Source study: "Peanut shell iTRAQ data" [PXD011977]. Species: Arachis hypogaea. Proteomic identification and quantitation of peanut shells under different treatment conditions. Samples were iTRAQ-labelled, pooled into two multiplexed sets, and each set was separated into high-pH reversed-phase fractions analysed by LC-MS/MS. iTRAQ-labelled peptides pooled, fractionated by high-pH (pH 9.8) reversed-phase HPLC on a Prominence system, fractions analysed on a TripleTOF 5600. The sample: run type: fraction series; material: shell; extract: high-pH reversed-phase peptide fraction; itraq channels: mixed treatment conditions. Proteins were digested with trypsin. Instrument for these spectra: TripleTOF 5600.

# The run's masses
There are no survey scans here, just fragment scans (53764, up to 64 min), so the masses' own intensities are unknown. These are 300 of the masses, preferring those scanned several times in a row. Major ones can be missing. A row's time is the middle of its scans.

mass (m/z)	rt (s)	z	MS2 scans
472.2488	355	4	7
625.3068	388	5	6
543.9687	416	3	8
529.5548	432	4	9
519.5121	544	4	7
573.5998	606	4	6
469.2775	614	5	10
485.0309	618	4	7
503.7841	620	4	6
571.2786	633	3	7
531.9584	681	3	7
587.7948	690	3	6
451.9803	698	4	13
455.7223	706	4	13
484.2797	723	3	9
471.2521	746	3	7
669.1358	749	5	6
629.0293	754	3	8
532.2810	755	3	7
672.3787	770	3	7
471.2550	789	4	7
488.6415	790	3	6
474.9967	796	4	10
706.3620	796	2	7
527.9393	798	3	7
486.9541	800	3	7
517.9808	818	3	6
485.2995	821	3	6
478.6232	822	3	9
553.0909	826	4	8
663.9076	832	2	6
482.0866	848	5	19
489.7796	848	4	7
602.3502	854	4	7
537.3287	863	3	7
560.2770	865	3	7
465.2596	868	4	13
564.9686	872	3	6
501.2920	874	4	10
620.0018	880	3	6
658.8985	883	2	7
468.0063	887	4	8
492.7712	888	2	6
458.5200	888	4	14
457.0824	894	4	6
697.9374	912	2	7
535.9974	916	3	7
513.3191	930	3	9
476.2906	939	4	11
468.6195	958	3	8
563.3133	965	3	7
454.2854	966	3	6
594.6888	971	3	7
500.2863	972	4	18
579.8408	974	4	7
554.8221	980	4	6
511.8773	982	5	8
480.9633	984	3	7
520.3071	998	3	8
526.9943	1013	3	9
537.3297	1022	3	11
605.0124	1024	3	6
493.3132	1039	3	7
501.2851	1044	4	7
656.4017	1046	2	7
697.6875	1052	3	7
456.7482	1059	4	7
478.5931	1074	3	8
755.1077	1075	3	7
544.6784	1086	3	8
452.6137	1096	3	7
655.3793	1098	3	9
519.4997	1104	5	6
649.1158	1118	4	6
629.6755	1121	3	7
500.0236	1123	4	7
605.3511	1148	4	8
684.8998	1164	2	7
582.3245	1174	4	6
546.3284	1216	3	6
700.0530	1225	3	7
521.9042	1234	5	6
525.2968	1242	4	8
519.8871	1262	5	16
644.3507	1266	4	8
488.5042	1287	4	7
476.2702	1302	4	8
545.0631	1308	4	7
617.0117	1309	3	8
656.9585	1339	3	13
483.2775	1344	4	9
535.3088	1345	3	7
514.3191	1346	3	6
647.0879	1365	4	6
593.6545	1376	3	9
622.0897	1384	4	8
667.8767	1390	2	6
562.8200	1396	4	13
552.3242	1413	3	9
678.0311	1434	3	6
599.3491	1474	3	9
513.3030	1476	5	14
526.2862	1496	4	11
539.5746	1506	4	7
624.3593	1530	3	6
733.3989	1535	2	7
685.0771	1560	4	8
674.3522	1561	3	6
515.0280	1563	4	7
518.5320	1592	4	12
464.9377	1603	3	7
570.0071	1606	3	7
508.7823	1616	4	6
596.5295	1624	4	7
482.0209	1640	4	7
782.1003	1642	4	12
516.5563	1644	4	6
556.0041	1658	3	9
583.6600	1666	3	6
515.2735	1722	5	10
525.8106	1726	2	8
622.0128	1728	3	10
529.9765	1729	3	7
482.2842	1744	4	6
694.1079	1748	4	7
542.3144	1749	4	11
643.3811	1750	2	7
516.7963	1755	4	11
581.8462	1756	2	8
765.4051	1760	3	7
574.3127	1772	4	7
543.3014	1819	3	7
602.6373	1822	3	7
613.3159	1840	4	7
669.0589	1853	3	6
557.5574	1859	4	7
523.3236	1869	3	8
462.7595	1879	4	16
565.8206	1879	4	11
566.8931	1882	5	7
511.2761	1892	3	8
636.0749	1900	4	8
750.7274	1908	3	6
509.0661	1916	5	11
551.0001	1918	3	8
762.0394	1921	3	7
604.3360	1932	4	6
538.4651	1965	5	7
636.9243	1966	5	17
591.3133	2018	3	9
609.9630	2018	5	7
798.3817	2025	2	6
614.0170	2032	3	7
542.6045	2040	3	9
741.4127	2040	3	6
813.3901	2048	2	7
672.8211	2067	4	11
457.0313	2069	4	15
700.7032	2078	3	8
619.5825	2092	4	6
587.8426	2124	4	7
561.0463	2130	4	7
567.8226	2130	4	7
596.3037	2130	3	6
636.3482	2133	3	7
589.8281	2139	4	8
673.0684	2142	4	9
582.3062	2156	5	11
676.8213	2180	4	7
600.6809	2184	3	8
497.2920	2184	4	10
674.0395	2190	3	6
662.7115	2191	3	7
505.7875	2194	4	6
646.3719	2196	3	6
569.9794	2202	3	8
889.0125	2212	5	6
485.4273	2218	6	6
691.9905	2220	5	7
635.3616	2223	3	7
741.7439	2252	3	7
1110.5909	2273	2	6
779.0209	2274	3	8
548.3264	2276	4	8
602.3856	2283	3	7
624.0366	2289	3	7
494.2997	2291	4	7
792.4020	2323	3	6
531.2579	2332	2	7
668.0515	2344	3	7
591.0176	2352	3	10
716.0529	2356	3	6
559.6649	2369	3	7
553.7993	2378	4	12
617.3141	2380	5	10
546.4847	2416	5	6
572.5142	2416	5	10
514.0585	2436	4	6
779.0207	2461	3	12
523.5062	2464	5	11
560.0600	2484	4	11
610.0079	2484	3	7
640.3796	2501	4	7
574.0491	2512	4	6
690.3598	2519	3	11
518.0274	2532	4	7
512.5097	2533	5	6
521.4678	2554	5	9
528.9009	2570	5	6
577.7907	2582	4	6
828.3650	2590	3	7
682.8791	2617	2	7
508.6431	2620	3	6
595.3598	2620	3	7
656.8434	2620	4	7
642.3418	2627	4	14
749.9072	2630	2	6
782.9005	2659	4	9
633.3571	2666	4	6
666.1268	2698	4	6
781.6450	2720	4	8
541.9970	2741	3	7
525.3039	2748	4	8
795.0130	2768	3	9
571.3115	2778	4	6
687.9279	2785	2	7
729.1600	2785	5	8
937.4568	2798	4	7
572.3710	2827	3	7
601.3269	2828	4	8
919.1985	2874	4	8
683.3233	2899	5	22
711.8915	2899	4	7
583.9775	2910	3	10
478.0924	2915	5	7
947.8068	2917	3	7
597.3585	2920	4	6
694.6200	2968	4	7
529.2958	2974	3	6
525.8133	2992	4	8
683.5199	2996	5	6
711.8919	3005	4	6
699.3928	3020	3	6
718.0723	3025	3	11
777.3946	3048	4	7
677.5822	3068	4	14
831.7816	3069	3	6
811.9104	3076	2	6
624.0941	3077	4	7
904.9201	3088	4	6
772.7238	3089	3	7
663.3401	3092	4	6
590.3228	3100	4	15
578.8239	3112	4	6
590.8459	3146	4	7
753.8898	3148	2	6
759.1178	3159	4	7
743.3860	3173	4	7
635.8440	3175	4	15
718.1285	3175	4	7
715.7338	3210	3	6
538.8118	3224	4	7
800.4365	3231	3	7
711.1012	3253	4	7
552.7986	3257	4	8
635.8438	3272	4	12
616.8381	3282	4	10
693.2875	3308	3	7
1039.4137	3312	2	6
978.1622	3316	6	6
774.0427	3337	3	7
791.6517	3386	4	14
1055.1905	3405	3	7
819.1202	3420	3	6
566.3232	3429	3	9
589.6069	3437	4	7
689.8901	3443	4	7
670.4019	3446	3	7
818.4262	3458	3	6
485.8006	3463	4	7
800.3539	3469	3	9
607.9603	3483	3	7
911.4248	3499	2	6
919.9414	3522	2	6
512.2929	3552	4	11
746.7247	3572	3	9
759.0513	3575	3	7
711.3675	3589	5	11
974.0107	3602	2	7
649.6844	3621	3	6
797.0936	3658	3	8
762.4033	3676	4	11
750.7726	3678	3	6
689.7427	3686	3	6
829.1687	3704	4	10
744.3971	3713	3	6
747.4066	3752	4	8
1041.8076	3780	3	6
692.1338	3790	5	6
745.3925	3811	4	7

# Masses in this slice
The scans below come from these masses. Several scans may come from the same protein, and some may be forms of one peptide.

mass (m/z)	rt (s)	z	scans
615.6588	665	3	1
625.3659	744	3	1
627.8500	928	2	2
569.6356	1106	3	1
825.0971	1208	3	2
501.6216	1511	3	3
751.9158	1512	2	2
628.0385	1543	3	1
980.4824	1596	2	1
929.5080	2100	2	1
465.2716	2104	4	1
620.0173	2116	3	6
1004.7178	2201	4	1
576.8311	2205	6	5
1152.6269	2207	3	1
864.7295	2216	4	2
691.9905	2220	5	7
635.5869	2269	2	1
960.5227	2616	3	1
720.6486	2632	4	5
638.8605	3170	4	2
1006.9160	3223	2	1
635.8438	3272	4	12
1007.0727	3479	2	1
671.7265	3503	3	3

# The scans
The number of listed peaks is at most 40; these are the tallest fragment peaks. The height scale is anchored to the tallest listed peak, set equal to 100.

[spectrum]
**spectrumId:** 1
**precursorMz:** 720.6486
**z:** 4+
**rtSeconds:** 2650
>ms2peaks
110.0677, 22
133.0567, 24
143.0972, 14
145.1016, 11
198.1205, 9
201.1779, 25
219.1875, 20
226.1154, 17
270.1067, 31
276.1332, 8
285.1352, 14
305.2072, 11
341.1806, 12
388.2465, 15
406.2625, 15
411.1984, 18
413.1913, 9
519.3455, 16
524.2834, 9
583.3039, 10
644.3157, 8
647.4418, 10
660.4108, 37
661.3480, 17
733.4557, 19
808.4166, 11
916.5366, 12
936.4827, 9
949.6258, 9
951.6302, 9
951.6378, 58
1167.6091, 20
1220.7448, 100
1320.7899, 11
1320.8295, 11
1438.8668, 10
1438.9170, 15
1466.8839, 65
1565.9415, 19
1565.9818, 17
Candidate peptides: {"[iTRAQ8plex]-TLK[iTRAQ8plex]PGDVFVFPQGQLHFQVN": 0.99}
Source protein: a variant or close relative of Germin-like protein (Ahy_A09g045604, A0A445BMQ6)
Peaks accounted for: y5 (644.3157), y10 (1167.6091), b1 +[iTRAQ8plex]-T (406.2625), b2 +L (519.3455), b3 +K[iTRAQ8plex] (951.6378), b6 +PGD (1220.7448), b7++ +V (660.4108), b8 +F (1466.8839), b9 +V (1565.9415), b19+++ (916.5366), internal-PGD (270.1067), internal-FQ (276.1332), internal-HF (285.1352), internal-PQGQ (411.1984), internal-HFQ (413.1913), internal-PQGQL (524.2834)

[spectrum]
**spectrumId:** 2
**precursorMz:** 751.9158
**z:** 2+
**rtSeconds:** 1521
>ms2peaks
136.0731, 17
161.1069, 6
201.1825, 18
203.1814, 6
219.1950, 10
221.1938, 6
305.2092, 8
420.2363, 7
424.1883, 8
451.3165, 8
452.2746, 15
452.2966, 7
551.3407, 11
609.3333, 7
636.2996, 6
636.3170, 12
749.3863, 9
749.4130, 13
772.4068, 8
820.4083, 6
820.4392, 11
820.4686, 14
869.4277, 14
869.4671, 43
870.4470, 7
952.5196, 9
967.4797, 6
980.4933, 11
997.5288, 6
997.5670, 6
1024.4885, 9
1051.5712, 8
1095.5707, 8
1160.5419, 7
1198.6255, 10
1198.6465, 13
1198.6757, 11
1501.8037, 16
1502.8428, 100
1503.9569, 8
Candidate peptides: {"[iTRAQ8plex]-FVWDEAK[iTRAQ8plex]": 0.90}
Source protein: V-type proton ATPase subunit C (Ahy_B06g084560, A0A444YS81)
Peaks accounted for: y1 +K[iTRAQ8plex] (451.3165), y5 (952.5196), y6 +V (1051.5712), b1 +[iTRAQ8plex]-F (452.2746), b2 +V (551.3407), y4-NH3 (749.3863), p (1502.8428), whole tag (305.2092)

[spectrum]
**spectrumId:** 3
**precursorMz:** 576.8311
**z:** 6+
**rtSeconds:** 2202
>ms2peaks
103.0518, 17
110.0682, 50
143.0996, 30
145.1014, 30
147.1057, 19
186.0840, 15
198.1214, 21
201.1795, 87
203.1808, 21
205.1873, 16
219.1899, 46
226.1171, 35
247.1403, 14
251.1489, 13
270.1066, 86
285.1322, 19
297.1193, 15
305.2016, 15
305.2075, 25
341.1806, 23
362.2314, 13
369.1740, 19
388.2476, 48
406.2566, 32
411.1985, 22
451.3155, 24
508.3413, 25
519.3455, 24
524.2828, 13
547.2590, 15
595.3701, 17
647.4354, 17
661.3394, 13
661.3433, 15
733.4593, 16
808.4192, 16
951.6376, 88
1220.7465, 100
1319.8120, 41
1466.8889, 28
Against scan 1, the neutral mass is about 576.38 Da heavier. Recurring here: scan 1's b1, b2, b3, b6 and b8.
Candidate peptides: {"[iTRAQ8plex]-TLK[iTRAQ8plex]PGDVFVFPQGQLHFQVNSGK[iTRAQ8plex]": 0.90}
Source protein: a variant or close relative of Germin-like protein (Ahy_A09g045604, A0A445BMQ6)
Peaks accounted for: y1 +K[iTRAQ8plex] (451.3155), y2 +G (508.3413), y3 +S (595.3701), b1 +[iTRAQ8plex]-T (406.2566), b2 +L (519.3455), b3 +K[iTRAQ8plex] (951.6376), b6 +PGD (1220.7465), b7 +V (1319.8120), b8 +F (1466.8889), internal-PGD (270.1066), internal-PGDV (369.1740), internal-PQGQ (411.1985), internal-PQGQL (524.2828), internal-PQGQLH (661.3394)

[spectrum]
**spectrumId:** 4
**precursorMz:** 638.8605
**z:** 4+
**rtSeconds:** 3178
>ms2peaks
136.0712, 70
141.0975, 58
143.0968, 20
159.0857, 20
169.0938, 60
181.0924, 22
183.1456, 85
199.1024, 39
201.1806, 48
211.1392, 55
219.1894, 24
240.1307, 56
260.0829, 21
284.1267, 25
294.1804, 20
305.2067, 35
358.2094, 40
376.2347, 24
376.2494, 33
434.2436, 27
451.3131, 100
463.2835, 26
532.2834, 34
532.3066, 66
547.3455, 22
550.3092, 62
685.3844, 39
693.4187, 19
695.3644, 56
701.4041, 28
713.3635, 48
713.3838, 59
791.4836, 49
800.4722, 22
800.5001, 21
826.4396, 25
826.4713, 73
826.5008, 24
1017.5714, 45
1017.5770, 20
Candidate peptides: {"[iTRAQ8plex]-ASSYIPAAPIFLPEGPWK[iTRAQ8plex]": 0.90}
Source protein: Arginine biosynthesis bifunctional protein ArgJ, chloroplastic (Ahy_B02g059035, A0A445AFY6)
Peaks accounted for: y1 +K[iTRAQ8plex] (451.3131), y4 +GPW (791.4836), y6 +PE (1017.5714), b1 +[iTRAQ8plex]-A (376.2494), b2 +S (463.2835), b3 +S (550.3092), b4 +Y (713.3838), b5 +I (826.4713), b3-H2O (532.3066), b4-H2O (695.3644), a4 (685.3844), internal-PEG (284.1267)

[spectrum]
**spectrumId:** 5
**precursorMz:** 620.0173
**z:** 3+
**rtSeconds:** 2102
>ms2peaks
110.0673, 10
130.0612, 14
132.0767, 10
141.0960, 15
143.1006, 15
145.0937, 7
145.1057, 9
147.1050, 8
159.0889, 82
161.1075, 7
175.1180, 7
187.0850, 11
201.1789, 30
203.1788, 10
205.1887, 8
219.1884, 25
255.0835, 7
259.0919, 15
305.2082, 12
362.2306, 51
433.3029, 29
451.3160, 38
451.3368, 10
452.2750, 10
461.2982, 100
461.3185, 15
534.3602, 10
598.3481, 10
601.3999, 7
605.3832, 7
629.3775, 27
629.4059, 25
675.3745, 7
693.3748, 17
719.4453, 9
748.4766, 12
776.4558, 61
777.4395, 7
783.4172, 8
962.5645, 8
Candidate peptides: {"[iTRAQ8plex]-GVPAFWLNAM[Oxidation]K[iTRAQ8plex]": 0.99}
Source protein: Nucleosome assembly protein (Ahy_A01g001634, A0A445EPA3)
Peaks accounted for: y1 +K[iTRAQ8plex] (451.3160), y2 +M[Oxidation] (598.3481), b1 +[iTRAQ8plex]-G (362.2306), b2 +V (461.2982), b5 +PAF (776.4558), y3-CH4SO (605.3832), a2 (433.3029), imm. W (159.0889), whole tag (305.2082)

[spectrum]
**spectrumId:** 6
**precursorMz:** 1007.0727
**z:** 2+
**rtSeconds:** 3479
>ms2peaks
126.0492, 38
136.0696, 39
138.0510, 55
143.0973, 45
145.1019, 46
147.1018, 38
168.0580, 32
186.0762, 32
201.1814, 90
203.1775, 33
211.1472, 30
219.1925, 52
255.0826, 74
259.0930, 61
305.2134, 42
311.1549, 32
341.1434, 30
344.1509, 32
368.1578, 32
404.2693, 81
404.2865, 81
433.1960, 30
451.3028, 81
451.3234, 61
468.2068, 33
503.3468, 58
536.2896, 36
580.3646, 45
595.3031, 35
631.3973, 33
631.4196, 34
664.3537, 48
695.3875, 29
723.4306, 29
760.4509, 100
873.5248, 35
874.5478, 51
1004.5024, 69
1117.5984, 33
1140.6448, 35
Candidate peptides: {"[iTRAQ8plex]-VVQELVNYLAEK[iTRAQ8plex]": 0.99}
Source protein: AB hydrolase-1 domain-containing protein (Ahy_B04g072242, A0A444ZMU5)
Peaks accounted for: y1 +K[iTRAQ8plex] (451.3234), y2 +E (580.3646), y7 (1140.6448), b1 +[iTRAQ8plex]-V (404.2865), b2 +V (503.3468), b3 +Q (631.3973), b4 +E (760.4509), b5 +L (873.5248), whole tag (305.2134)

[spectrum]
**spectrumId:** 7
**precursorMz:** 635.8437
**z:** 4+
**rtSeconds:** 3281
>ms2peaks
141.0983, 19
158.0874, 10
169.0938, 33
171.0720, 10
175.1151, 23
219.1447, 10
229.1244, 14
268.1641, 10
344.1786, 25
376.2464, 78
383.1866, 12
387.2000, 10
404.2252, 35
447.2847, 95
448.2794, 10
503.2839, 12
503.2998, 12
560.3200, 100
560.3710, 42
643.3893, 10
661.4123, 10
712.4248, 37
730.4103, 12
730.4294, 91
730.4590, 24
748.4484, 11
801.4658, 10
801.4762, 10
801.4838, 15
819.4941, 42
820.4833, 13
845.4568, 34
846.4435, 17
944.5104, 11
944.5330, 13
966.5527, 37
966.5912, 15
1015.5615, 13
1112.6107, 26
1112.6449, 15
Candidate peptides: {"[iTRAQ8plex]-AALTSAFVTDFPAVN[Deamidated]GLGVSAAR": 0.98}
Source protein: Germin-like protein (Ahy_A09g045604, A0A445BMQ6)
Peaks accounted for: y4 (404.2252), y5 +V (503.2998), y6 +G (560.3200), y8 +GL (730.4294), y9 +N[Deamidated] (845.4568), y10 +V (944.5104), y11 +A (1015.5615), y12 +P (1112.6107), b1 +[iTRAQ8plex]-A (376.2464), b2 +A (447.2847), b3 +L (560.3710), b4 +T (661.4123), b5 +S (748.4484), b6 +A (819.4941), b7 +F (966.5527), y4-NH3 (387.2000), b6-H2O (801.4762), internal-PAV (268.1641)

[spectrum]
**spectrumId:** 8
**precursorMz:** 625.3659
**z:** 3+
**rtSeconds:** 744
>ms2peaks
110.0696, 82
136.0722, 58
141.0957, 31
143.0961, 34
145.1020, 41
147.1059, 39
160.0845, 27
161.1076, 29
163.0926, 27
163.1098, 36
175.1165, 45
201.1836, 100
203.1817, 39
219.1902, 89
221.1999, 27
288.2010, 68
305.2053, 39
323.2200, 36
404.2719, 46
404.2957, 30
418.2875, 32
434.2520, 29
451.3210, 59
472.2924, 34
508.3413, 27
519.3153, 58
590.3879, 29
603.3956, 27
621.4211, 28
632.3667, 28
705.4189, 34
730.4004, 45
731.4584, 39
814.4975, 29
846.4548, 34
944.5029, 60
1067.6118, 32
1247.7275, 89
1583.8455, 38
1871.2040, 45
Candidate peptides: {"[iTRAQ8plex]-EIVDGIHGQVAK[iTRAQ8plex]": 0.90}
Source protein: V-type proton ATPase subunit C (Ahy_B06g084560, A0A444YS81)
Peaks accounted for: y1 +K[iTRAQ8plex] (451.3210), y3 +VA (621.4211), y6++ +HGQ (472.2924), b1 +[iTRAQ8plex]-E (434.2520), imm. H (110.0696)

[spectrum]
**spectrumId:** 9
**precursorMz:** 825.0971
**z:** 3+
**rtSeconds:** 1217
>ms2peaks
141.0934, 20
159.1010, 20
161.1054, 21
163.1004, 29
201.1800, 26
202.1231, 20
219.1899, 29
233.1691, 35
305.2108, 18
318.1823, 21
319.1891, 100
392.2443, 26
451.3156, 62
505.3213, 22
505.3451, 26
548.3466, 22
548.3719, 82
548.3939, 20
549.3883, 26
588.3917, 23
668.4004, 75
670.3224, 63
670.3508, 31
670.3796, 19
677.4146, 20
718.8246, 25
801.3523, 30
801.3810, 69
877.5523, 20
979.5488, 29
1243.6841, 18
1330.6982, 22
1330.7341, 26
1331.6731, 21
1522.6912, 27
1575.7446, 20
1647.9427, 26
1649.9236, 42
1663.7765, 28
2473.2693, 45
Candidate peptides: {"[iTRAQ8plex]-TVYPVDQLSADGTAYHK[iTRAQ8plex]": 0.90}
Source protein: LIM zinc-binding domain-containing protein (Ahy_A10g049675, A0A444X2V6)
Peaks accounted for: y1 +K[iTRAQ8plex] (451.3156), b2 +[iTRAQ8plex]-TV (505.3213), b3 +Y (668.4004), b6 +PVD (979.5488), whole tag (305.2108)

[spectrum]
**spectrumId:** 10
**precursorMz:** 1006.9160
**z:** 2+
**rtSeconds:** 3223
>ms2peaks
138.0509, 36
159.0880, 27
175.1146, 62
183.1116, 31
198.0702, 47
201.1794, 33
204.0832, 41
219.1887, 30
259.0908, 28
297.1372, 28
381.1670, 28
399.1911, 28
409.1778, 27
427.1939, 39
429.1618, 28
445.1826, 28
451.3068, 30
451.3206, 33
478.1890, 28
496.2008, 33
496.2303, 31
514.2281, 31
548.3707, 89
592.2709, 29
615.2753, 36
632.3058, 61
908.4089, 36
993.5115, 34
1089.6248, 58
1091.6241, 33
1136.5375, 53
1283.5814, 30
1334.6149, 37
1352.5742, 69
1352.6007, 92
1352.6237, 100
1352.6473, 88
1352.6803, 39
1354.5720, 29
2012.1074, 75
Candidate peptides: no reliable match

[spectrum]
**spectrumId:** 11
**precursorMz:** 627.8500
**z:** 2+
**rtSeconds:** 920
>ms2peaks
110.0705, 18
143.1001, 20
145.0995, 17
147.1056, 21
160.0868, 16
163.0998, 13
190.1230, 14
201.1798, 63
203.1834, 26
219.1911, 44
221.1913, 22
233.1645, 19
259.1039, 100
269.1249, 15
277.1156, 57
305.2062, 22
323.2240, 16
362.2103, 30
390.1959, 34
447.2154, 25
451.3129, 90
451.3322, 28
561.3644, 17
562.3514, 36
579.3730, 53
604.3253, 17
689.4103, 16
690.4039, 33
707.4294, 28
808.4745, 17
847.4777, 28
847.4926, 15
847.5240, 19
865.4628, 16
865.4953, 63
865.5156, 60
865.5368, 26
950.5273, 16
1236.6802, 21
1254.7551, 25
Candidate peptides: {"[Acetyl]-SFIGTQQK[iTRAQ8plex]": 0.99}
Source protein: LIM zinc-binding domain-containing protein (Ahy_A10g049675, A0A444X2V6)
Peaks accounted for: y1 +K[iTRAQ8plex] (451.3129), y2 +Q (579.3730), y3 +Q (707.4294), y4 +T (808.4745), y5 +G (865.4953), b2 +[Acetyl]-SF (277.1156), b3 +I (390.1959), b4 +G (447.2154), y2-H2O (561.3644), y3-NH3 (690.4039), y5-H2O (847.4926), b2-H2O (259.1039)

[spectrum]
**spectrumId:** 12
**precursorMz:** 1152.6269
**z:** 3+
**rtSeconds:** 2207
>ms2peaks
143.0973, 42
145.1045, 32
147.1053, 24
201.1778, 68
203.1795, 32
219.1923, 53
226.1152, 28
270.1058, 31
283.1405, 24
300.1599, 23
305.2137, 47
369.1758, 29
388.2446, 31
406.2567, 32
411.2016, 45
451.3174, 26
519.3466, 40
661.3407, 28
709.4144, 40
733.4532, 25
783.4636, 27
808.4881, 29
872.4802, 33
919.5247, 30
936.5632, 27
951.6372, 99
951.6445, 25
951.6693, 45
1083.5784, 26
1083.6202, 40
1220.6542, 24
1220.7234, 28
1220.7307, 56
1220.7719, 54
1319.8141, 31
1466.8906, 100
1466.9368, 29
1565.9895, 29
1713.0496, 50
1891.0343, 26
The same neutral mass as scan 3, at another charge and at about the same time. Shared peaks include scan 3's b1, b2, b3, b6, b7, b8 and y1.
Candidate peptides: {"[iTRAQ8plex]-TLK[iTRAQ8plex]PGDVFVFPQGQLHFQVNSGK[iTRAQ8plex]": 0.99}
Source protein: a variant or close relative of Germin-like protein (Ahy_A09g045604, A0A445BMQ6)
Peaks accounted for: y1 +K[iTRAQ8plex] (451.3174), y4 +NSG (709.4144), y5 +V (808.4881), y7 +FQ (1083.6202), y8 +H (1220.6542), y13++ (872.4802), y14 +F (1891.0343), b1 +[iTRAQ8plex]-T (406.2567), b2 +L (519.3466), b3 +K[iTRAQ8plex] (951.6445), b6 +PGD (1220.7307), b7 +V (1319.8141), b8 +F (1466.8906), b9++ +V (783.4636), b10 +F (1713.0496), y6-NH3 (919.5247), internal-PGD (270.1058), internal-PQG (283.1405), internal-PGDV (369.1758), internal-PQGQ (411.2016), internal-PQGQLH (661.3407), whole tag (305.2137)

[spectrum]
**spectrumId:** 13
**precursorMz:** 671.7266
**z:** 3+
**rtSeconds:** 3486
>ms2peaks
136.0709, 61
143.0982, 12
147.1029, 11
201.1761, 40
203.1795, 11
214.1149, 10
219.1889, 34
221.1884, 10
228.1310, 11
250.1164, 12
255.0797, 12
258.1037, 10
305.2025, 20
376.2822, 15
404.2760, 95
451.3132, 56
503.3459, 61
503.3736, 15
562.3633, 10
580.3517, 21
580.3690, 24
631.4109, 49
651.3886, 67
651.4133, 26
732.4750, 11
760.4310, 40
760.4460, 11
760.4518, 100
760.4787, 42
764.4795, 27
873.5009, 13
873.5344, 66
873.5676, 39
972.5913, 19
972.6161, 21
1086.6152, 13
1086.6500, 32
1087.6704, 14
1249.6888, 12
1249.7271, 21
The same neutral mass as scan 6, in a different charge state and at about the same time. Shared peaks include scan 6's b1, b2, b3, b4, b5, y1 and y2.
Candidate peptides: {"[iTRAQ8plex]-VVQELVNYLAEK[iTRAQ8plex]": 0.99}
Source protein: AB hydrolase-1 domain-containing protein (Ahy_B04g072242, A0A444ZMU5)
Peaks accounted for: y1 +K[iTRAQ8plex] (451.3132), y2 +E (580.3690), y3 +A (651.3886), y4 +L (764.4795), b1 +[iTRAQ8plex]-V (404.2760), b2 +V (503.3459), b3 +Q (631.4109), b4 +E (760.4518), b5 +L (873.5344), b6 +V (972.5913), b7 +N (1086.6500), b8 +Y (1249.7271), a1 (376.2822)

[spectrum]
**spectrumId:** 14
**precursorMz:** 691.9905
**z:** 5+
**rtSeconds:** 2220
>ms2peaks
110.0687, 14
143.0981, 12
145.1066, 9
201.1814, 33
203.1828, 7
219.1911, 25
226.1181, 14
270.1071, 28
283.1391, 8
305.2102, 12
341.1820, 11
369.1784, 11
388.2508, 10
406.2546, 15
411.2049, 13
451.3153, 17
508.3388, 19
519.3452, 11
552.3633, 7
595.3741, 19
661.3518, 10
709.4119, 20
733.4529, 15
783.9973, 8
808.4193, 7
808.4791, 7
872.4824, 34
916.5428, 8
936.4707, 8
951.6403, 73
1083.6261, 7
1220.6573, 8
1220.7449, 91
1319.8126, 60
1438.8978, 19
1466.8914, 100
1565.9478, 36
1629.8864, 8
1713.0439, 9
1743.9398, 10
Same neutral mass as scan 3, in a different charge state and at about the same time. Recurring here: that scan's b2, b3, b6, b7, b8, y1, y2 and y3.
Candidate peptides: {"[iTRAQ8plex]-TLK[iTRAQ8plex]PGDVFVFPQGQLHFQVNSGK[iTRAQ8plex]": 0.99}
Source protein: a variant or close relative of Germin-like protein (Ahy_A09g045604, A0A445BMQ6)
Peaks accounted for: y1 +K[iTRAQ8plex] (451.3153), y2 +G (508.3388), y3 +S (595.3741), y4 +N (709.4119), y5 +V (808.4791), y7 +FQ (1083.6261), y8 +H (1220.6573), y13 (1743.9398), y13++ (872.4824), b1 +[iTRAQ8plex]-T (406.2546), b2 +L (519.3452), b3 +K[iTRAQ8plex] (951.6403), b6 +PGD (1220.7449), b7 +V (1319.8126), b8 +F (1466.8914), b9 +V (1565.9478), b10 +F (1713.0439), y12-NH3 (1629.8864), internal-PQ (226.1181), internal-PGD (270.1071), internal-PQG (283.1391), internal-PGDV (369.1784), imm. H (110.0687), whole tag (305.2102)

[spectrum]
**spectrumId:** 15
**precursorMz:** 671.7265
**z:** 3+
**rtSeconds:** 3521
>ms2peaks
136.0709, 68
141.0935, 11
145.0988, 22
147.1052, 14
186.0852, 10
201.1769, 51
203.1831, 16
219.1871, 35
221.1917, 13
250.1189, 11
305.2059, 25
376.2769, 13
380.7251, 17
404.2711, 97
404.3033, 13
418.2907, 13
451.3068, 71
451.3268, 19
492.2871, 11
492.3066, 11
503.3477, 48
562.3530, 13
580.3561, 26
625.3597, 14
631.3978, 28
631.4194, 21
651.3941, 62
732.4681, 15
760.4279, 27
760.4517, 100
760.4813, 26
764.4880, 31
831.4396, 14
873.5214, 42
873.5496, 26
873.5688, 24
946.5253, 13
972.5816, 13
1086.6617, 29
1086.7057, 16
Same precursor as scan 13. Shared peaks include that scan's b2, b3, b4, b5, b7, y2, y3 and y4.
Candidate peptides: {"[iTRAQ8plex]-VVQELVNYLAEK[iTRAQ8plex]": 0.99}
Source protein: AB hydrolase-1 domain-containing protein (Ahy_B04g072242, A0A444ZMU5)
Peaks accounted for: y1 +K[iTRAQ8plex] (451.3268), y2 +E (580.3561), y3 +A (651.3941), y4 +L (764.4880), b2 +[iTRAQ8plex]-VV (503.3477), b3 +Q (631.3978), b4 +E (760.4517), b5 +L (873.5214), b7 +VN (1086.6617), y2-H2O (562.3530)

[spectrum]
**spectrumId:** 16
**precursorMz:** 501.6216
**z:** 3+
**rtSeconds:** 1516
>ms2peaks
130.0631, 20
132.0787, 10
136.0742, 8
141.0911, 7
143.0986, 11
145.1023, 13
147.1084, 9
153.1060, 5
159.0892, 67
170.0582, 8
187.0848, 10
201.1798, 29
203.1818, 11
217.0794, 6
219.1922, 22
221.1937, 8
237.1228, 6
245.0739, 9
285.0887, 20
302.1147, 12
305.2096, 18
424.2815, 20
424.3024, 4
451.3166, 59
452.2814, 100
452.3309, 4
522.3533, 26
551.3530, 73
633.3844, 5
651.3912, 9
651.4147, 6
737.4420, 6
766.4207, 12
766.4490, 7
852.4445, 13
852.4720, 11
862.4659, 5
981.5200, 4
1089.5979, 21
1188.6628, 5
Same neutral mass as scan 2, in a different charge state and at about the same time. The peaks in common include scan 2's b1, b2 and y1.
Candidate peptides: {"[iTRAQ8plex]-FVWDEAK[iTRAQ8plex]": 0.99}
Source protein: V-type proton ATPase subunit C (Ahy_B06g084560, A0A444YS81)
Peaks accounted for: y1 +K[iTRAQ8plex] (451.3166), y2 +A (522.3533), y3 +E (651.3912), y4 +D (766.4207), b1 +[iTRAQ8plex]-F (452.2814), b2 +V (551.3530), b3 +W (737.4420), b4 +D (852.4445), y3-H2O (633.3844), a1 (424.2815), internal-DE-CO (217.0794), internal-DE (245.0739), internal-WD (302.1147), imm. W (159.0892), whole tag (305.2096)

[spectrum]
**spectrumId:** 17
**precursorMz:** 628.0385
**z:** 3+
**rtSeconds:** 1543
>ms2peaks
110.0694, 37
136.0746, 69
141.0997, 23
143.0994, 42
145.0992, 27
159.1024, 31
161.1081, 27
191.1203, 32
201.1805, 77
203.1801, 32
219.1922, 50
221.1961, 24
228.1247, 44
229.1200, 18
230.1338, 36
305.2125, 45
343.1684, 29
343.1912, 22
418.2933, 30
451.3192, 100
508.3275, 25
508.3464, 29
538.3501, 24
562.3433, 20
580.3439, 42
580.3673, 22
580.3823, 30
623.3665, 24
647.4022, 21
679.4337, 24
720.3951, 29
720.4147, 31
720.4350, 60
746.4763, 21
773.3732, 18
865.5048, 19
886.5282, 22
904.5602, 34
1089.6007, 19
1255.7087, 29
Candidate peptides: {"[iTRAQ8plex]-LGATVTGIDAVEK[iTRAQ8plex]": 0.99}
Source protein: Ubiquinone biosynthesis O-methyltransferase, mitochondrial (COQ3, A0A445C3S0)
Peaks accounted for: y1 +K[iTRAQ8plex] (451.3192), y2 +E (580.3673), y3 +V (679.4337), y5 +DA (865.5048), b1 +[iTRAQ8plex]-L (418.2933), b4 +GAT (647.4022), b5 +V (746.4763), b7 +TG (904.5602), y2-H2O (562.3433), b7-H2O (886.5282), whole tag (305.2125)

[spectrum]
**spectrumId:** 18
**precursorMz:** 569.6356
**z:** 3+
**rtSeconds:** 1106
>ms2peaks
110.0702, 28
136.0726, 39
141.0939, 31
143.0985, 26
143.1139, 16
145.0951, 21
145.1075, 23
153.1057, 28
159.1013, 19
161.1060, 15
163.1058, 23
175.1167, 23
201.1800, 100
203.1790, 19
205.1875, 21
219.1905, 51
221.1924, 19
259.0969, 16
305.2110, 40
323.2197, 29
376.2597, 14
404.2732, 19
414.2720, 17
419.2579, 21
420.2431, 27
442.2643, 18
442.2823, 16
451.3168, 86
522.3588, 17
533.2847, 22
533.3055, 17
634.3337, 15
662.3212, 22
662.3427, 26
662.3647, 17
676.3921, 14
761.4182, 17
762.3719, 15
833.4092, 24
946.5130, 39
Candidate peptides: {"[iTRAQ8plex]-NNEVLAEEISER": 0.90}
Source protein: Nucleosome assembly protein (Ahy_A01g001634, A0A445EPA3)
Peaks accounted for: y6 (762.3719), y7 +A (833.4092), b1 +[iTRAQ8plex]-N (419.2579), b2 +N (533.3055), b3 +E (662.3427), b4 +V (761.4182)

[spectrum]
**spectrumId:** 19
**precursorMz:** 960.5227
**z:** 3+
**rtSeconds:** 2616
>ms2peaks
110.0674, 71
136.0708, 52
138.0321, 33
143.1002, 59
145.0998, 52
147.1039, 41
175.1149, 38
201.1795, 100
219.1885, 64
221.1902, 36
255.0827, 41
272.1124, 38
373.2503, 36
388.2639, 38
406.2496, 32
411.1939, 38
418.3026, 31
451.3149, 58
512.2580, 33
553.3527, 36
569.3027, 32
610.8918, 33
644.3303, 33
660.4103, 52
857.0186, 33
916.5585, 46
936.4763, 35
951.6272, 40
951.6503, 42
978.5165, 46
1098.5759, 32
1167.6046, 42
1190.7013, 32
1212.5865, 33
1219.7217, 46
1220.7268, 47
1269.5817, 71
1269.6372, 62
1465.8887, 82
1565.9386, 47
Same neutral mass as scan 1, at another charge. Shared peaks include that scan's b3, b6, b7++, b9 and y10.
Candidate peptides: {"[iTRAQ8plex]-TLK[iTRAQ8plex]PGDVFVFPQGQLHFQVN": 0.65}
Source protein: a variant or close relative of Germin-like protein (Ahy_A09g045604, A0A445BMQ6), if the peptide is right
Peaks accounted for: y10 (1167.6046), b3 +[iTRAQ8plex]-TLK[iTRAQ8plex] (951.6503), b5++ +PG (553.3527), b6 +D (1220.7268), b7++ +V (660.4103), b9 +FV (1565.9386), b10++ +F (857.0186)

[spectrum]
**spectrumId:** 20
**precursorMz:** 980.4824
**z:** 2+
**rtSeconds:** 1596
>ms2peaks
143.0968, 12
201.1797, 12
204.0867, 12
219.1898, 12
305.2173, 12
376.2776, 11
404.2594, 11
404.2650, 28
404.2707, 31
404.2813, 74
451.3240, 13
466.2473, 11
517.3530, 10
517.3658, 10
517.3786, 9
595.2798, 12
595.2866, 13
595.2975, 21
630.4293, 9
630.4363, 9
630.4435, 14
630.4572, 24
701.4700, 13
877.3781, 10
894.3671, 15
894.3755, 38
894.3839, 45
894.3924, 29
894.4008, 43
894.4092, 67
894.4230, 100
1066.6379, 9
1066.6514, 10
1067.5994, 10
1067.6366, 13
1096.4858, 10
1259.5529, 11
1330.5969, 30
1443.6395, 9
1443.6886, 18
Candidate peptides: {"[iTRAQ8plex]-VILAYSDPSDEYQR": 0.90}
Source protein: Ricin B lectin domain-containing protein (Ahy_B06g084328, A0A444YRM3)
Peaks accounted for: y3 +YQR (466.2473), y4 +E (595.2866), y7 +PSD (894.3924), y12 (1443.6395), b1 +[iTRAQ8plex]-V (404.2813), b2 +I (517.3658), b3 +L (630.4435), y7-NH3 (877.3781)

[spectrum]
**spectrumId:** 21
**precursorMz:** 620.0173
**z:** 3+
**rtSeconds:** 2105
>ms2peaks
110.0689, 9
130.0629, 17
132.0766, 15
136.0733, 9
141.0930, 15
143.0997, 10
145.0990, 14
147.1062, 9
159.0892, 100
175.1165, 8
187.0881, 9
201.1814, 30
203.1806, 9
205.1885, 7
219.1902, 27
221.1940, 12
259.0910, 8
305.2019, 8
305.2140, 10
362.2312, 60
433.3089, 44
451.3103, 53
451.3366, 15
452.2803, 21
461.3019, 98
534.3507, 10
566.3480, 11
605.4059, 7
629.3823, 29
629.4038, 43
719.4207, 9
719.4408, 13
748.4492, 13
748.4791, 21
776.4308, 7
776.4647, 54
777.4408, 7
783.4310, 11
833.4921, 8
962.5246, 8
The same precursor as scan 5 and at about the same time. The peaks in common include scan 5's b1, b2, b5 and y1.
Candidate peptides: {"[iTRAQ8plex]-GVPAFWLNAM[Oxidation]K[iTRAQ8plex]": 0.99}
Source protein: Nucleosome assembly protein (Ahy_A01g001634, A0A445EPA3)
Peaks accounted for: y1 +K[iTRAQ8plex] (451.3103), y4 +NAM[Oxidation] (783.4310), b1 +[iTRAQ8plex]-G (362.2312), b2 +V (461.3019), b4 +PA (629.3823), b5 +F (776.4647), b6 +W (962.5246), y2-CH4SO (534.3507), a2 (433.3089), imm. W (159.0892)

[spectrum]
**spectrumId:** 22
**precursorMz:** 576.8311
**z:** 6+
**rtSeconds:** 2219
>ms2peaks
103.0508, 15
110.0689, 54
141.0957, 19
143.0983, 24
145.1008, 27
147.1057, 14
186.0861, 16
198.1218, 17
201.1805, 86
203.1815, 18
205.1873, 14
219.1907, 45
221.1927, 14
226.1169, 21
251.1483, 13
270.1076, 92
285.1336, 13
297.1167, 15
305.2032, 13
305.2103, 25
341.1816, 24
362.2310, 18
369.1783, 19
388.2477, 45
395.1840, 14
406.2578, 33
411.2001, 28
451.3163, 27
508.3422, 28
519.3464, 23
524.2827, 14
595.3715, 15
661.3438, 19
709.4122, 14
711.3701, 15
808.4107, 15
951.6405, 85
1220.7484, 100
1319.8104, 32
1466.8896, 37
The same precursor as scan 3 and at about the same time. The peaks in common include that scan's b2, b3, b6, b7, b8, y1, y2 and y3.
Candidate peptides: {"[iTRAQ8plex]-TLK[iTRAQ8plex]PGDVFVFPQGQLHFQVNSGK[iTRAQ8plex]": 0.90}
Source protein: a variant or close relative of Germin-like protein (Ahy_A09g045604, A0A445BMQ6)
Peaks accounted for: y1 +K[iTRAQ8plex] (451.3163), y2 +G (508.3422), y3 +S (595.3715), y4 +N (709.4122), b1 +[iTRAQ8plex]-T (406.2578), b2 +L (519.3464), b3 +K[iTRAQ8plex] (951.6405), b6 +PGD (1220.7484), b7 +V (1319.8104), b8 +F (1466.8896), internal-PGD (270.1076), internal-PGDV (369.1783), internal-PQGQ (411.2001), internal-PQGQL (524.2827), internal-PQGQLH (661.3438), imm. H (110.0689), whole tag (305.2103)

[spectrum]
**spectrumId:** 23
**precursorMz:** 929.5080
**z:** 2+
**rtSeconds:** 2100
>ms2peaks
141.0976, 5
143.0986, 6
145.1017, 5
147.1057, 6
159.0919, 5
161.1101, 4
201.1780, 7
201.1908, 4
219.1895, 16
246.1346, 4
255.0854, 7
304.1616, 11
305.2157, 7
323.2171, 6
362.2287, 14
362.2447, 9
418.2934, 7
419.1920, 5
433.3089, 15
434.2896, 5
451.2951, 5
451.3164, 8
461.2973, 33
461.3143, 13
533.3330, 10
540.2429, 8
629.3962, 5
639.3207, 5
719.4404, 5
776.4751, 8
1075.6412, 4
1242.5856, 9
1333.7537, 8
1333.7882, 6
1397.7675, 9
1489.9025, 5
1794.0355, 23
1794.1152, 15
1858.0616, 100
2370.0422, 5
The same neutral mass as scan 5, at another charge and at about the same time. Recurring here: scan 5's b1, b2 and y1.
Candidate peptides: {"[iTRAQ8plex]-GVPAFWLNAM[Oxidation]K[iTRAQ8plex]": 0.99}
Source protein: Nucleosome assembly protein (Ahy_A01g001634, A0A445EPA3)
Peaks accounted for: y1 +K[iTRAQ8plex] (451.3164), y9 (1397.7675), b1 +[iTRAQ8plex]-G (362.2287), b2 +V (461.2973), b4 +PA (629.3962), b5 +F (776.4751), b7 +WL (1075.6412), y1-NH3 (434.2896), y4-CH4SO (719.4404), a2 (433.3089), p (1858.0616), imm. W (159.0919), whole tag (305.2157)

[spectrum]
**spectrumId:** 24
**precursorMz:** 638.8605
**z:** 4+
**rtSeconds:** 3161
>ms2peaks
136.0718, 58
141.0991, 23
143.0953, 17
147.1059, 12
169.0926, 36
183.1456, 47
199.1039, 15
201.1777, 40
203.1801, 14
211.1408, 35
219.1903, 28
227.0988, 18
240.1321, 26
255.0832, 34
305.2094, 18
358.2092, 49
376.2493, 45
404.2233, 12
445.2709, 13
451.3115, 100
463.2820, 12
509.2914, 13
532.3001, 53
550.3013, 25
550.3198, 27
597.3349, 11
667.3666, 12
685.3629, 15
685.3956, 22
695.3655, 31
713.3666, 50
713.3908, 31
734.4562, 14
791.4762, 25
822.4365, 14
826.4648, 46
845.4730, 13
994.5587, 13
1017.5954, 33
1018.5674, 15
Same precursor as scan 4 and at about the same time. Recurring here: scan 4's b1, b2, b3, b4, b5, y1 and y4.
Candidate peptides: {"[iTRAQ8plex]-ASSYIPAAPIFLPEGPWK[iTRAQ8plex]": 0.99}
Source protein: Arginine biosynthesis bifunctional protein ArgJ, chloroplastic (Ahy_B02g059035, A0A445AFY6)
Peaks accounted for: y1 +K[iTRAQ8plex] (451.3115), y3 +PW (734.4562), y4 +G (791.4762), y6++ +PE (509.2914), b1 +[iTRAQ8plex]-A (376.2493), b2 +S (463.2820), b3 +S (550.3198), b4 +Y (713.3666), b5 +I (826.4648), b7 +PA (994.5587), b2-H2O (445.2709), b3-H2O (532.3001), b4-H2O (695.3655)

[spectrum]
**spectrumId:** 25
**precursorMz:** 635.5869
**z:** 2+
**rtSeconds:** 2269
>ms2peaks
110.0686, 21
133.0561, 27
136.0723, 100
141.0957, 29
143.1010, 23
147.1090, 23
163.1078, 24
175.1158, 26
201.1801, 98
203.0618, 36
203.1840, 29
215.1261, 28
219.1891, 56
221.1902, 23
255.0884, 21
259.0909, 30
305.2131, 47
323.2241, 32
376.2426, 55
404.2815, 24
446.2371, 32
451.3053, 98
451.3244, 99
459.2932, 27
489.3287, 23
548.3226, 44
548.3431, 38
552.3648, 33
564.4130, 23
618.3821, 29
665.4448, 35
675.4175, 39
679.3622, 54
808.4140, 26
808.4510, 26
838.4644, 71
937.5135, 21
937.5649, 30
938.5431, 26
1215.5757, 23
Candidate peptides: no confident match

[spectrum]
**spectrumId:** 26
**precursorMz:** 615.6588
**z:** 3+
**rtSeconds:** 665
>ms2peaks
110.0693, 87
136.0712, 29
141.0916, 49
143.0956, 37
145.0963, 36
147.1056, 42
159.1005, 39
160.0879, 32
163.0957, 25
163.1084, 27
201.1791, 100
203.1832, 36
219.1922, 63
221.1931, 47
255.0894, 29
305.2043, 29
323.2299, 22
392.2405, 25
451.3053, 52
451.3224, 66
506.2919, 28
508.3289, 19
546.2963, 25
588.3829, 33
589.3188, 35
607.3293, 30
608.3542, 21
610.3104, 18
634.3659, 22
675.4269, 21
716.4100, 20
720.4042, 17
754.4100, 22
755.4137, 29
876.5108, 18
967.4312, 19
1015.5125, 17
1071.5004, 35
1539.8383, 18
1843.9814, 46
Candidate peptides: {"[iTRAQ8plex]-SNTFMEGVSHK[iTRAQ8plex]": 0.99}
Source protein: V-type proton ATPase subunit C (Ahy_B06g084560, A0A444YS81)
Peaks accounted for: y1 +K[iTRAQ8plex] (451.3224), y2 +H (588.3829), y7++ (546.2963), b1 +[iTRAQ8plex]-S (392.2405), b2 +N (506.2919), b3 +T (607.3293), b4 +F (754.4100), b7 +MEG (1071.5004), b3-H2O (589.3188), imm. H (110.0693)

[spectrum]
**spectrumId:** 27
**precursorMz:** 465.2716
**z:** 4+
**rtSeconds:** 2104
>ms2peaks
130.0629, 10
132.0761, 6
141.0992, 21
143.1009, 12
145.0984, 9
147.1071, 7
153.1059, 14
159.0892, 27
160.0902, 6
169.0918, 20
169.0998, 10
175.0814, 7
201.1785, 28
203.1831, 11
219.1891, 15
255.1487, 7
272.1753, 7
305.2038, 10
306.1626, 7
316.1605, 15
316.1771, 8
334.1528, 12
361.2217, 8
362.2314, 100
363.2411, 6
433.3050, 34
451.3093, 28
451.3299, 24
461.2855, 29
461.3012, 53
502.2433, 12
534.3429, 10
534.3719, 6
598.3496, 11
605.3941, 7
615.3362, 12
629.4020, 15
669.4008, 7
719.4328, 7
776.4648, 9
Same neutral mass as scan 5, in a different charge state and at about the same time. The peaks in common include that scan's b1, b2, b5, y1 and y2.
Candidate peptides: {"[iTRAQ8plex]-GVPAFWLNAM[Oxidation]K[iTRAQ8plex]": 0.99}
Source protein: Nucleosome assembly protein (Ahy_A01g001634, A0A445EPA3)
Peaks accounted for: y1 +K[iTRAQ8plex] (451.3093), y2 +M[Oxidation] (598.3496), y3 +A (669.4008), y7++ (615.3362), b1 +[iTRAQ8plex]-G (362.2314), b2 +V (461.3012), b4 +PA (629.4020), b5 +F (776.4648), y3-CH4SO (605.3941), y4-CH4SO (719.4328), a2 (433.3050), internal-FW (334.1528), internal-PAFW (502.2433), imm. W (159.0892)

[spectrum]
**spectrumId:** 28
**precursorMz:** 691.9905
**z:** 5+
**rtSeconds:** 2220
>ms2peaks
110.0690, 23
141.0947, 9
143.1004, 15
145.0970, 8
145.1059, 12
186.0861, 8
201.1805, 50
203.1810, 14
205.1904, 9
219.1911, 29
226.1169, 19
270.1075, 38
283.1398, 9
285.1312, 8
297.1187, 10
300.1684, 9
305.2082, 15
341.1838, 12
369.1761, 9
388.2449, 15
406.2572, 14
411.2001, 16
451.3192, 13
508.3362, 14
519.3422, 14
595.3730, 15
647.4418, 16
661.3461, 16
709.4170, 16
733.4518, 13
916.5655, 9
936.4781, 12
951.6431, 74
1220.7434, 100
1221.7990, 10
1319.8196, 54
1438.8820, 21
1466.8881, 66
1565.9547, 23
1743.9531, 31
The same precursor as scan 14 and at about the same time. Recurring here: scan 14's b7, b8, b9, y1, y2, y3, y4 and y13.
Candidate peptides: {"[iTRAQ8plex]-TLK[iTRAQ8plex]PGDVFVFPQGQLHFQVNSGK[iTRAQ8plex]": 0.99}
Source protein: a variant or close relative of Germin-like protein (Ahy_A09g045604, A0A445BMQ6)
Peaks accounted for: y1 +K[iTRAQ8plex] (451.3192), y2 +G (508.3362), y3 +S (595.3730), y4 +N (709.4170), y13 (1743.9531), b1 +[iTRAQ8plex]-T (406.2572), b2 +L (519.3422), b3 +K[iTRAQ8plex] (951.6431), b6 +PGD (1220.7434), b7 +V (1319.8196), b8 +F (1466.8881), b9 +V (1565.9547), a8 (1438.8820), internal-QG (186.0861), internal-PQ (226.1169), internal-PGD (270.1075), internal-PQG (283.1398), internal-PGDV (369.1761), internal-PQGQ (411.2001), internal-PQGQLH (661.3461), imm. H (110.0690)

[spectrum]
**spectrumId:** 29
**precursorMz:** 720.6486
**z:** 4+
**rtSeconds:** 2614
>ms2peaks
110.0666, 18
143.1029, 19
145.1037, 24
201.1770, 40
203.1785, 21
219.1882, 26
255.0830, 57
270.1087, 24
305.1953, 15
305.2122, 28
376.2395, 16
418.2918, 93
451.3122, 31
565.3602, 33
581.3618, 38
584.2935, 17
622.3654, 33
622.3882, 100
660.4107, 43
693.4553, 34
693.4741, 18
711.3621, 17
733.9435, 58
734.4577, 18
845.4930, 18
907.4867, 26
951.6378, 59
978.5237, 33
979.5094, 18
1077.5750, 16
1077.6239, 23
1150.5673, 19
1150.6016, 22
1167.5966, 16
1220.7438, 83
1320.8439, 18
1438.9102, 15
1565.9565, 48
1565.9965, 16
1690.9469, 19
Same precursor as scan 1. Recurring here: scan 1's b3, b6, b7++, b9 and y10.
Candidate peptides: {"[iTRAQ8plex]-TLK[iTRAQ8plex]PGDVFVFPQGQLHFQVN": 0.90}
Source protein: a variant or close relative of Germin-like protein (Ahy_A09g045604, A0A445BMQ6)
Peaks accounted for: y10 (1167.5966), y10++ (584.2935), b3 +[iTRAQ8plex]-TLK[iTRAQ8plex] (951.6378), b6 +PGD (1220.7438), b7++ +V (660.4107), b8++ +F (733.9435), b9 +V (1565.9565), y10-NH3 (1150.5673), internal-PGD (270.1087), whole tag (305.2122)

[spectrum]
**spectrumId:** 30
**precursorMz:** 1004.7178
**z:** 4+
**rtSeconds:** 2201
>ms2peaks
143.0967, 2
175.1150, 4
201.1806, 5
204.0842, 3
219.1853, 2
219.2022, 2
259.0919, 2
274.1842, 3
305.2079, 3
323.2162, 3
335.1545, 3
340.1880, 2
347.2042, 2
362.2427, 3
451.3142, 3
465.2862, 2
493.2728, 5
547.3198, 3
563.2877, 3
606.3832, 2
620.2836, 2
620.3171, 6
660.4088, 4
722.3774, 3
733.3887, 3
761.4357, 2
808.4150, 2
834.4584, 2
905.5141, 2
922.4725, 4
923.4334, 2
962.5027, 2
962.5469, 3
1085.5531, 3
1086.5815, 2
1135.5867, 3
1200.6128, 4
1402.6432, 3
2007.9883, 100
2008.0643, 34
Candidate peptides: {"[iTRAQ8plex]-NAGITGSGPYSSQPLESNLEDTSGTIDVSTIGSSDVR": 0.60}
Source protein: GBF-interacting protein 1 N-terminal domain-containing protein (Ahy_B03g061645, A0A444ZRL1), if the peptide is right
Peaks accounted for: y2 +VR (274.1842), y5 +SSD (563.2877), y6 +G (620.3171), y7 +I (733.3887), y11 (1135.5867), b3 +[iTRAQ8plex]-NAG (547.3198), b4 +I (660.4088), b5 +T (761.4357), b7 +GS (905.5141), b8 +G (962.5027)

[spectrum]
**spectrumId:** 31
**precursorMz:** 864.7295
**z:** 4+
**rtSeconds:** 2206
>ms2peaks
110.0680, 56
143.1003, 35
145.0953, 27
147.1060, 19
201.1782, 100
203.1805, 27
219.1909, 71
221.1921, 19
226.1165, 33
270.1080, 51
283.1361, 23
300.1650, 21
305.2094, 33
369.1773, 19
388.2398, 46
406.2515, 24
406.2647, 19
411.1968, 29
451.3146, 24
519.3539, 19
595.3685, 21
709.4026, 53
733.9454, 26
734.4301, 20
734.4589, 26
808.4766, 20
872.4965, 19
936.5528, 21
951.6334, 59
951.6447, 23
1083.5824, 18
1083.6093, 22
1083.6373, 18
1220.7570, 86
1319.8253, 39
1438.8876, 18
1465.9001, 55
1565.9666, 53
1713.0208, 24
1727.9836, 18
Same neutral mass as scan 14, in a different charge state and at about the same time. The peaks in common include that scan's b7, b9, b10, y1, y3, y4, y5 and y7.
Candidate peptides: {"[iTRAQ8plex]-TLK[iTRAQ8plex]PGDVFVFPQGQLHFQVNSGK[iTRAQ8plex]": 0.99}
Source protein: a variant or close relative of Germin-like protein (Ahy_A09g045604, A0A445BMQ6)
Peaks accounted for: y1 +K[iTRAQ8plex] (451.3146), y3 +SG (595.3685), y4 +N (709.4026), y5 +V (808.4766), y6 +Q (936.5528), y7 +F (1083.6093), b1 +[iTRAQ8plex]-T (406.2647), b2 +L (519.3539), b3 +K[iTRAQ8plex] (951.6447), b6 +PGD (1220.7570), b7 +V (1319.8253), b8++ +F (733.9454), b9 +V (1565.9666), b10 +F (1713.0208), internal-PGD (270.1080), internal-PGDV (369.1773), internal-PQGQ (411.1968)

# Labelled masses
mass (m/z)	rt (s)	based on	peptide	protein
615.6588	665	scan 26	[iTRAQ8plex]-SNTFMEGVSHK[iTRAQ8plex]	V-type proton ATPase subunit C (A0A444YS81)
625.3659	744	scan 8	[iTRAQ8plex]-EIVDGIHGQVAK[iTRAQ8plex]	V-type proton ATPase subunit C (A0A444YS81)
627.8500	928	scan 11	[Acetyl]-SFIGTQQK[iTRAQ8plex]	LIM zinc-binding domain-containing protein (A0A444X2V6)
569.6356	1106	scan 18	[iTRAQ8plex]-NNEVLAEEISER	Nucleosome assembly protein (A0A445EPA3)
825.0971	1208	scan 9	[iTRAQ8plex]-TVYPVDQLSADGTAYHK[iTRAQ8plex]	LIM zinc-binding domain-containing protein (A0A444X2V6)
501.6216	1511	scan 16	[iTRAQ8plex]-FVWDEAK[iTRAQ8plex]	V-type proton ATPase subunit C (A0A444YS81)
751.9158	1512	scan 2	[iTRAQ8plex]-FVWDEAK[iTRAQ8plex]	V-type proton ATPase subunit C (A0A444YS81)
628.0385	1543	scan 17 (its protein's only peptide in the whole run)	[iTRAQ8plex]-LGATVTGIDAVEK[iTRAQ8plex]	COQ3 (rests on one peptide)
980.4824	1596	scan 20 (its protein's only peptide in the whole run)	[iTRAQ8plex]-VILAYSDPSDEYQR	Ricin B lectin domain-containing protein (A0A444YRM3) (rests on one peptide)
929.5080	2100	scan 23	[iTRAQ8plex]-GVPAFWLNAM[Oxidation]K[iTRAQ8plex]	Nucleosome assembly protein (A0A445EPA3)
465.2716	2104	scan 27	[iTRAQ8plex]-GVPAFWLNAM[Oxidation]K[iTRAQ8plex]	Nucleosome assembly protein (A0A445EPA3)
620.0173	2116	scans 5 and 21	[iTRAQ8plex]-GVPAFWLNAM[Oxidation]K[iTRAQ8plex]	Nucleosome assembly protein (A0A445EPA3)
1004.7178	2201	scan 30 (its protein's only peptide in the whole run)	[iTRAQ8plex]-NAGITGSGPYSSQPLESNLEDTSGTIDVSTIGSSDVR (uncertain)	GBF-interacting protein 1 N-terminal domain-containing protein (A0A444ZRL1), if the peptide is right (rests on one peptide)
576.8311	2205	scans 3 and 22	[iTRAQ8plex]-TLK[iTRAQ8plex]PGDVFVFPQGQLHFQVNSGK[iTRAQ8plex]	a variant or close relative of Germin-like protein (A0A445BMQ6)
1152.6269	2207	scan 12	[iTRAQ8plex]-TLK[iTRAQ8plex]PGDVFVFPQGQLHFQVNSGK[iTRAQ8plex]	a variant or close relative of Germin-like protein (A0A445BMQ6)
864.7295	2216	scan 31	[iTRAQ8plex]-TLK[iTRAQ8plex]PGDVFVFPQGQLHFQVNSGK[iTRAQ8plex]	a variant or close relative of Germin-like protein (A0A445BMQ6)
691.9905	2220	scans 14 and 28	[iTRAQ8plex]-TLK[iTRAQ8plex]PGDVFVFPQGQLHFQVNSGK[iTRAQ8plex]	a variant or close relative of Germin-like protein (A0A445BMQ6)
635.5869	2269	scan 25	unlabelled	-
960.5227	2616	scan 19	[iTRAQ8plex]-TLK[iTRAQ8plex]PGDVFVFPQGQLHFQVN (uncertain)	a variant or close relative of Germin-like protein (A0A445BMQ6), if the peptide is right
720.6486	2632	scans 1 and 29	[iTRAQ8plex]-TLK[iTRAQ8plex]PGDVFVFPQGQLHFQVN	a variant or close relative of Germin-like protein (A0A445BMQ6)
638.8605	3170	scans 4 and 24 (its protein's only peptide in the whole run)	[iTRAQ8plex]-ASSYIPAAPIFLPEGPWK[iTRAQ8plex]	Arginine biosynthesis bifunctional protein ArgJ, chloroplastic (A0A445AFY6) (rests on one peptide)
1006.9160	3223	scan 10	unlabelled	-
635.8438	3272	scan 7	[iTRAQ8plex]-AALTSAFVTDFPAVN[Deamidated]GLGVSAAR	Germin-like protein (A0A445BMQ6)
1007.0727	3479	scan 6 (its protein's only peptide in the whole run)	[iTRAQ8plex]-VVQELVNYLAEK[iTRAQ8plex]	AB hydrolase-1 domain-containing protein (A0A444ZMU5) (rests on one peptide)
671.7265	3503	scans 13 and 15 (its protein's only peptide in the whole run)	[iTRAQ8plex]-VVQELVNYLAEK[iTRAQ8plex]	AB hydrolase-1 domain-containing protein (A0A444ZMU5) (rests on one peptide)

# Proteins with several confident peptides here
- Scans 1, 3, 7, 12, 14, 22, 28, 29 and 31: 3 peptides of Germin-like protein (Ahy_A09g045604, A0A445BMQ6) or of its close relatives. Scan 19 may belong here too.
- Scans 2, 8, 16 and 26: 3 peptides of V-type proton ATPase subunit C (Ahy_B06g084560, A0A444YS81). These scans cover residues 62-72, 105-111 and 120-131 of its 407 residues.
- Scans 5, 18, 21, 23 and 27: 2 peptides of Nucleosome assembly protein (Ahy_A01g001634, A0A445EPA3). These scans cover residues 122-144 of its 357 residues.
- Scans 9 and 11: 2 peptides of LIM zinc-binding domain-containing protein (Ahy_A10g049675, A0A444X2V6). These scans cover residues 2-9 and 16-32 of its 189 residues.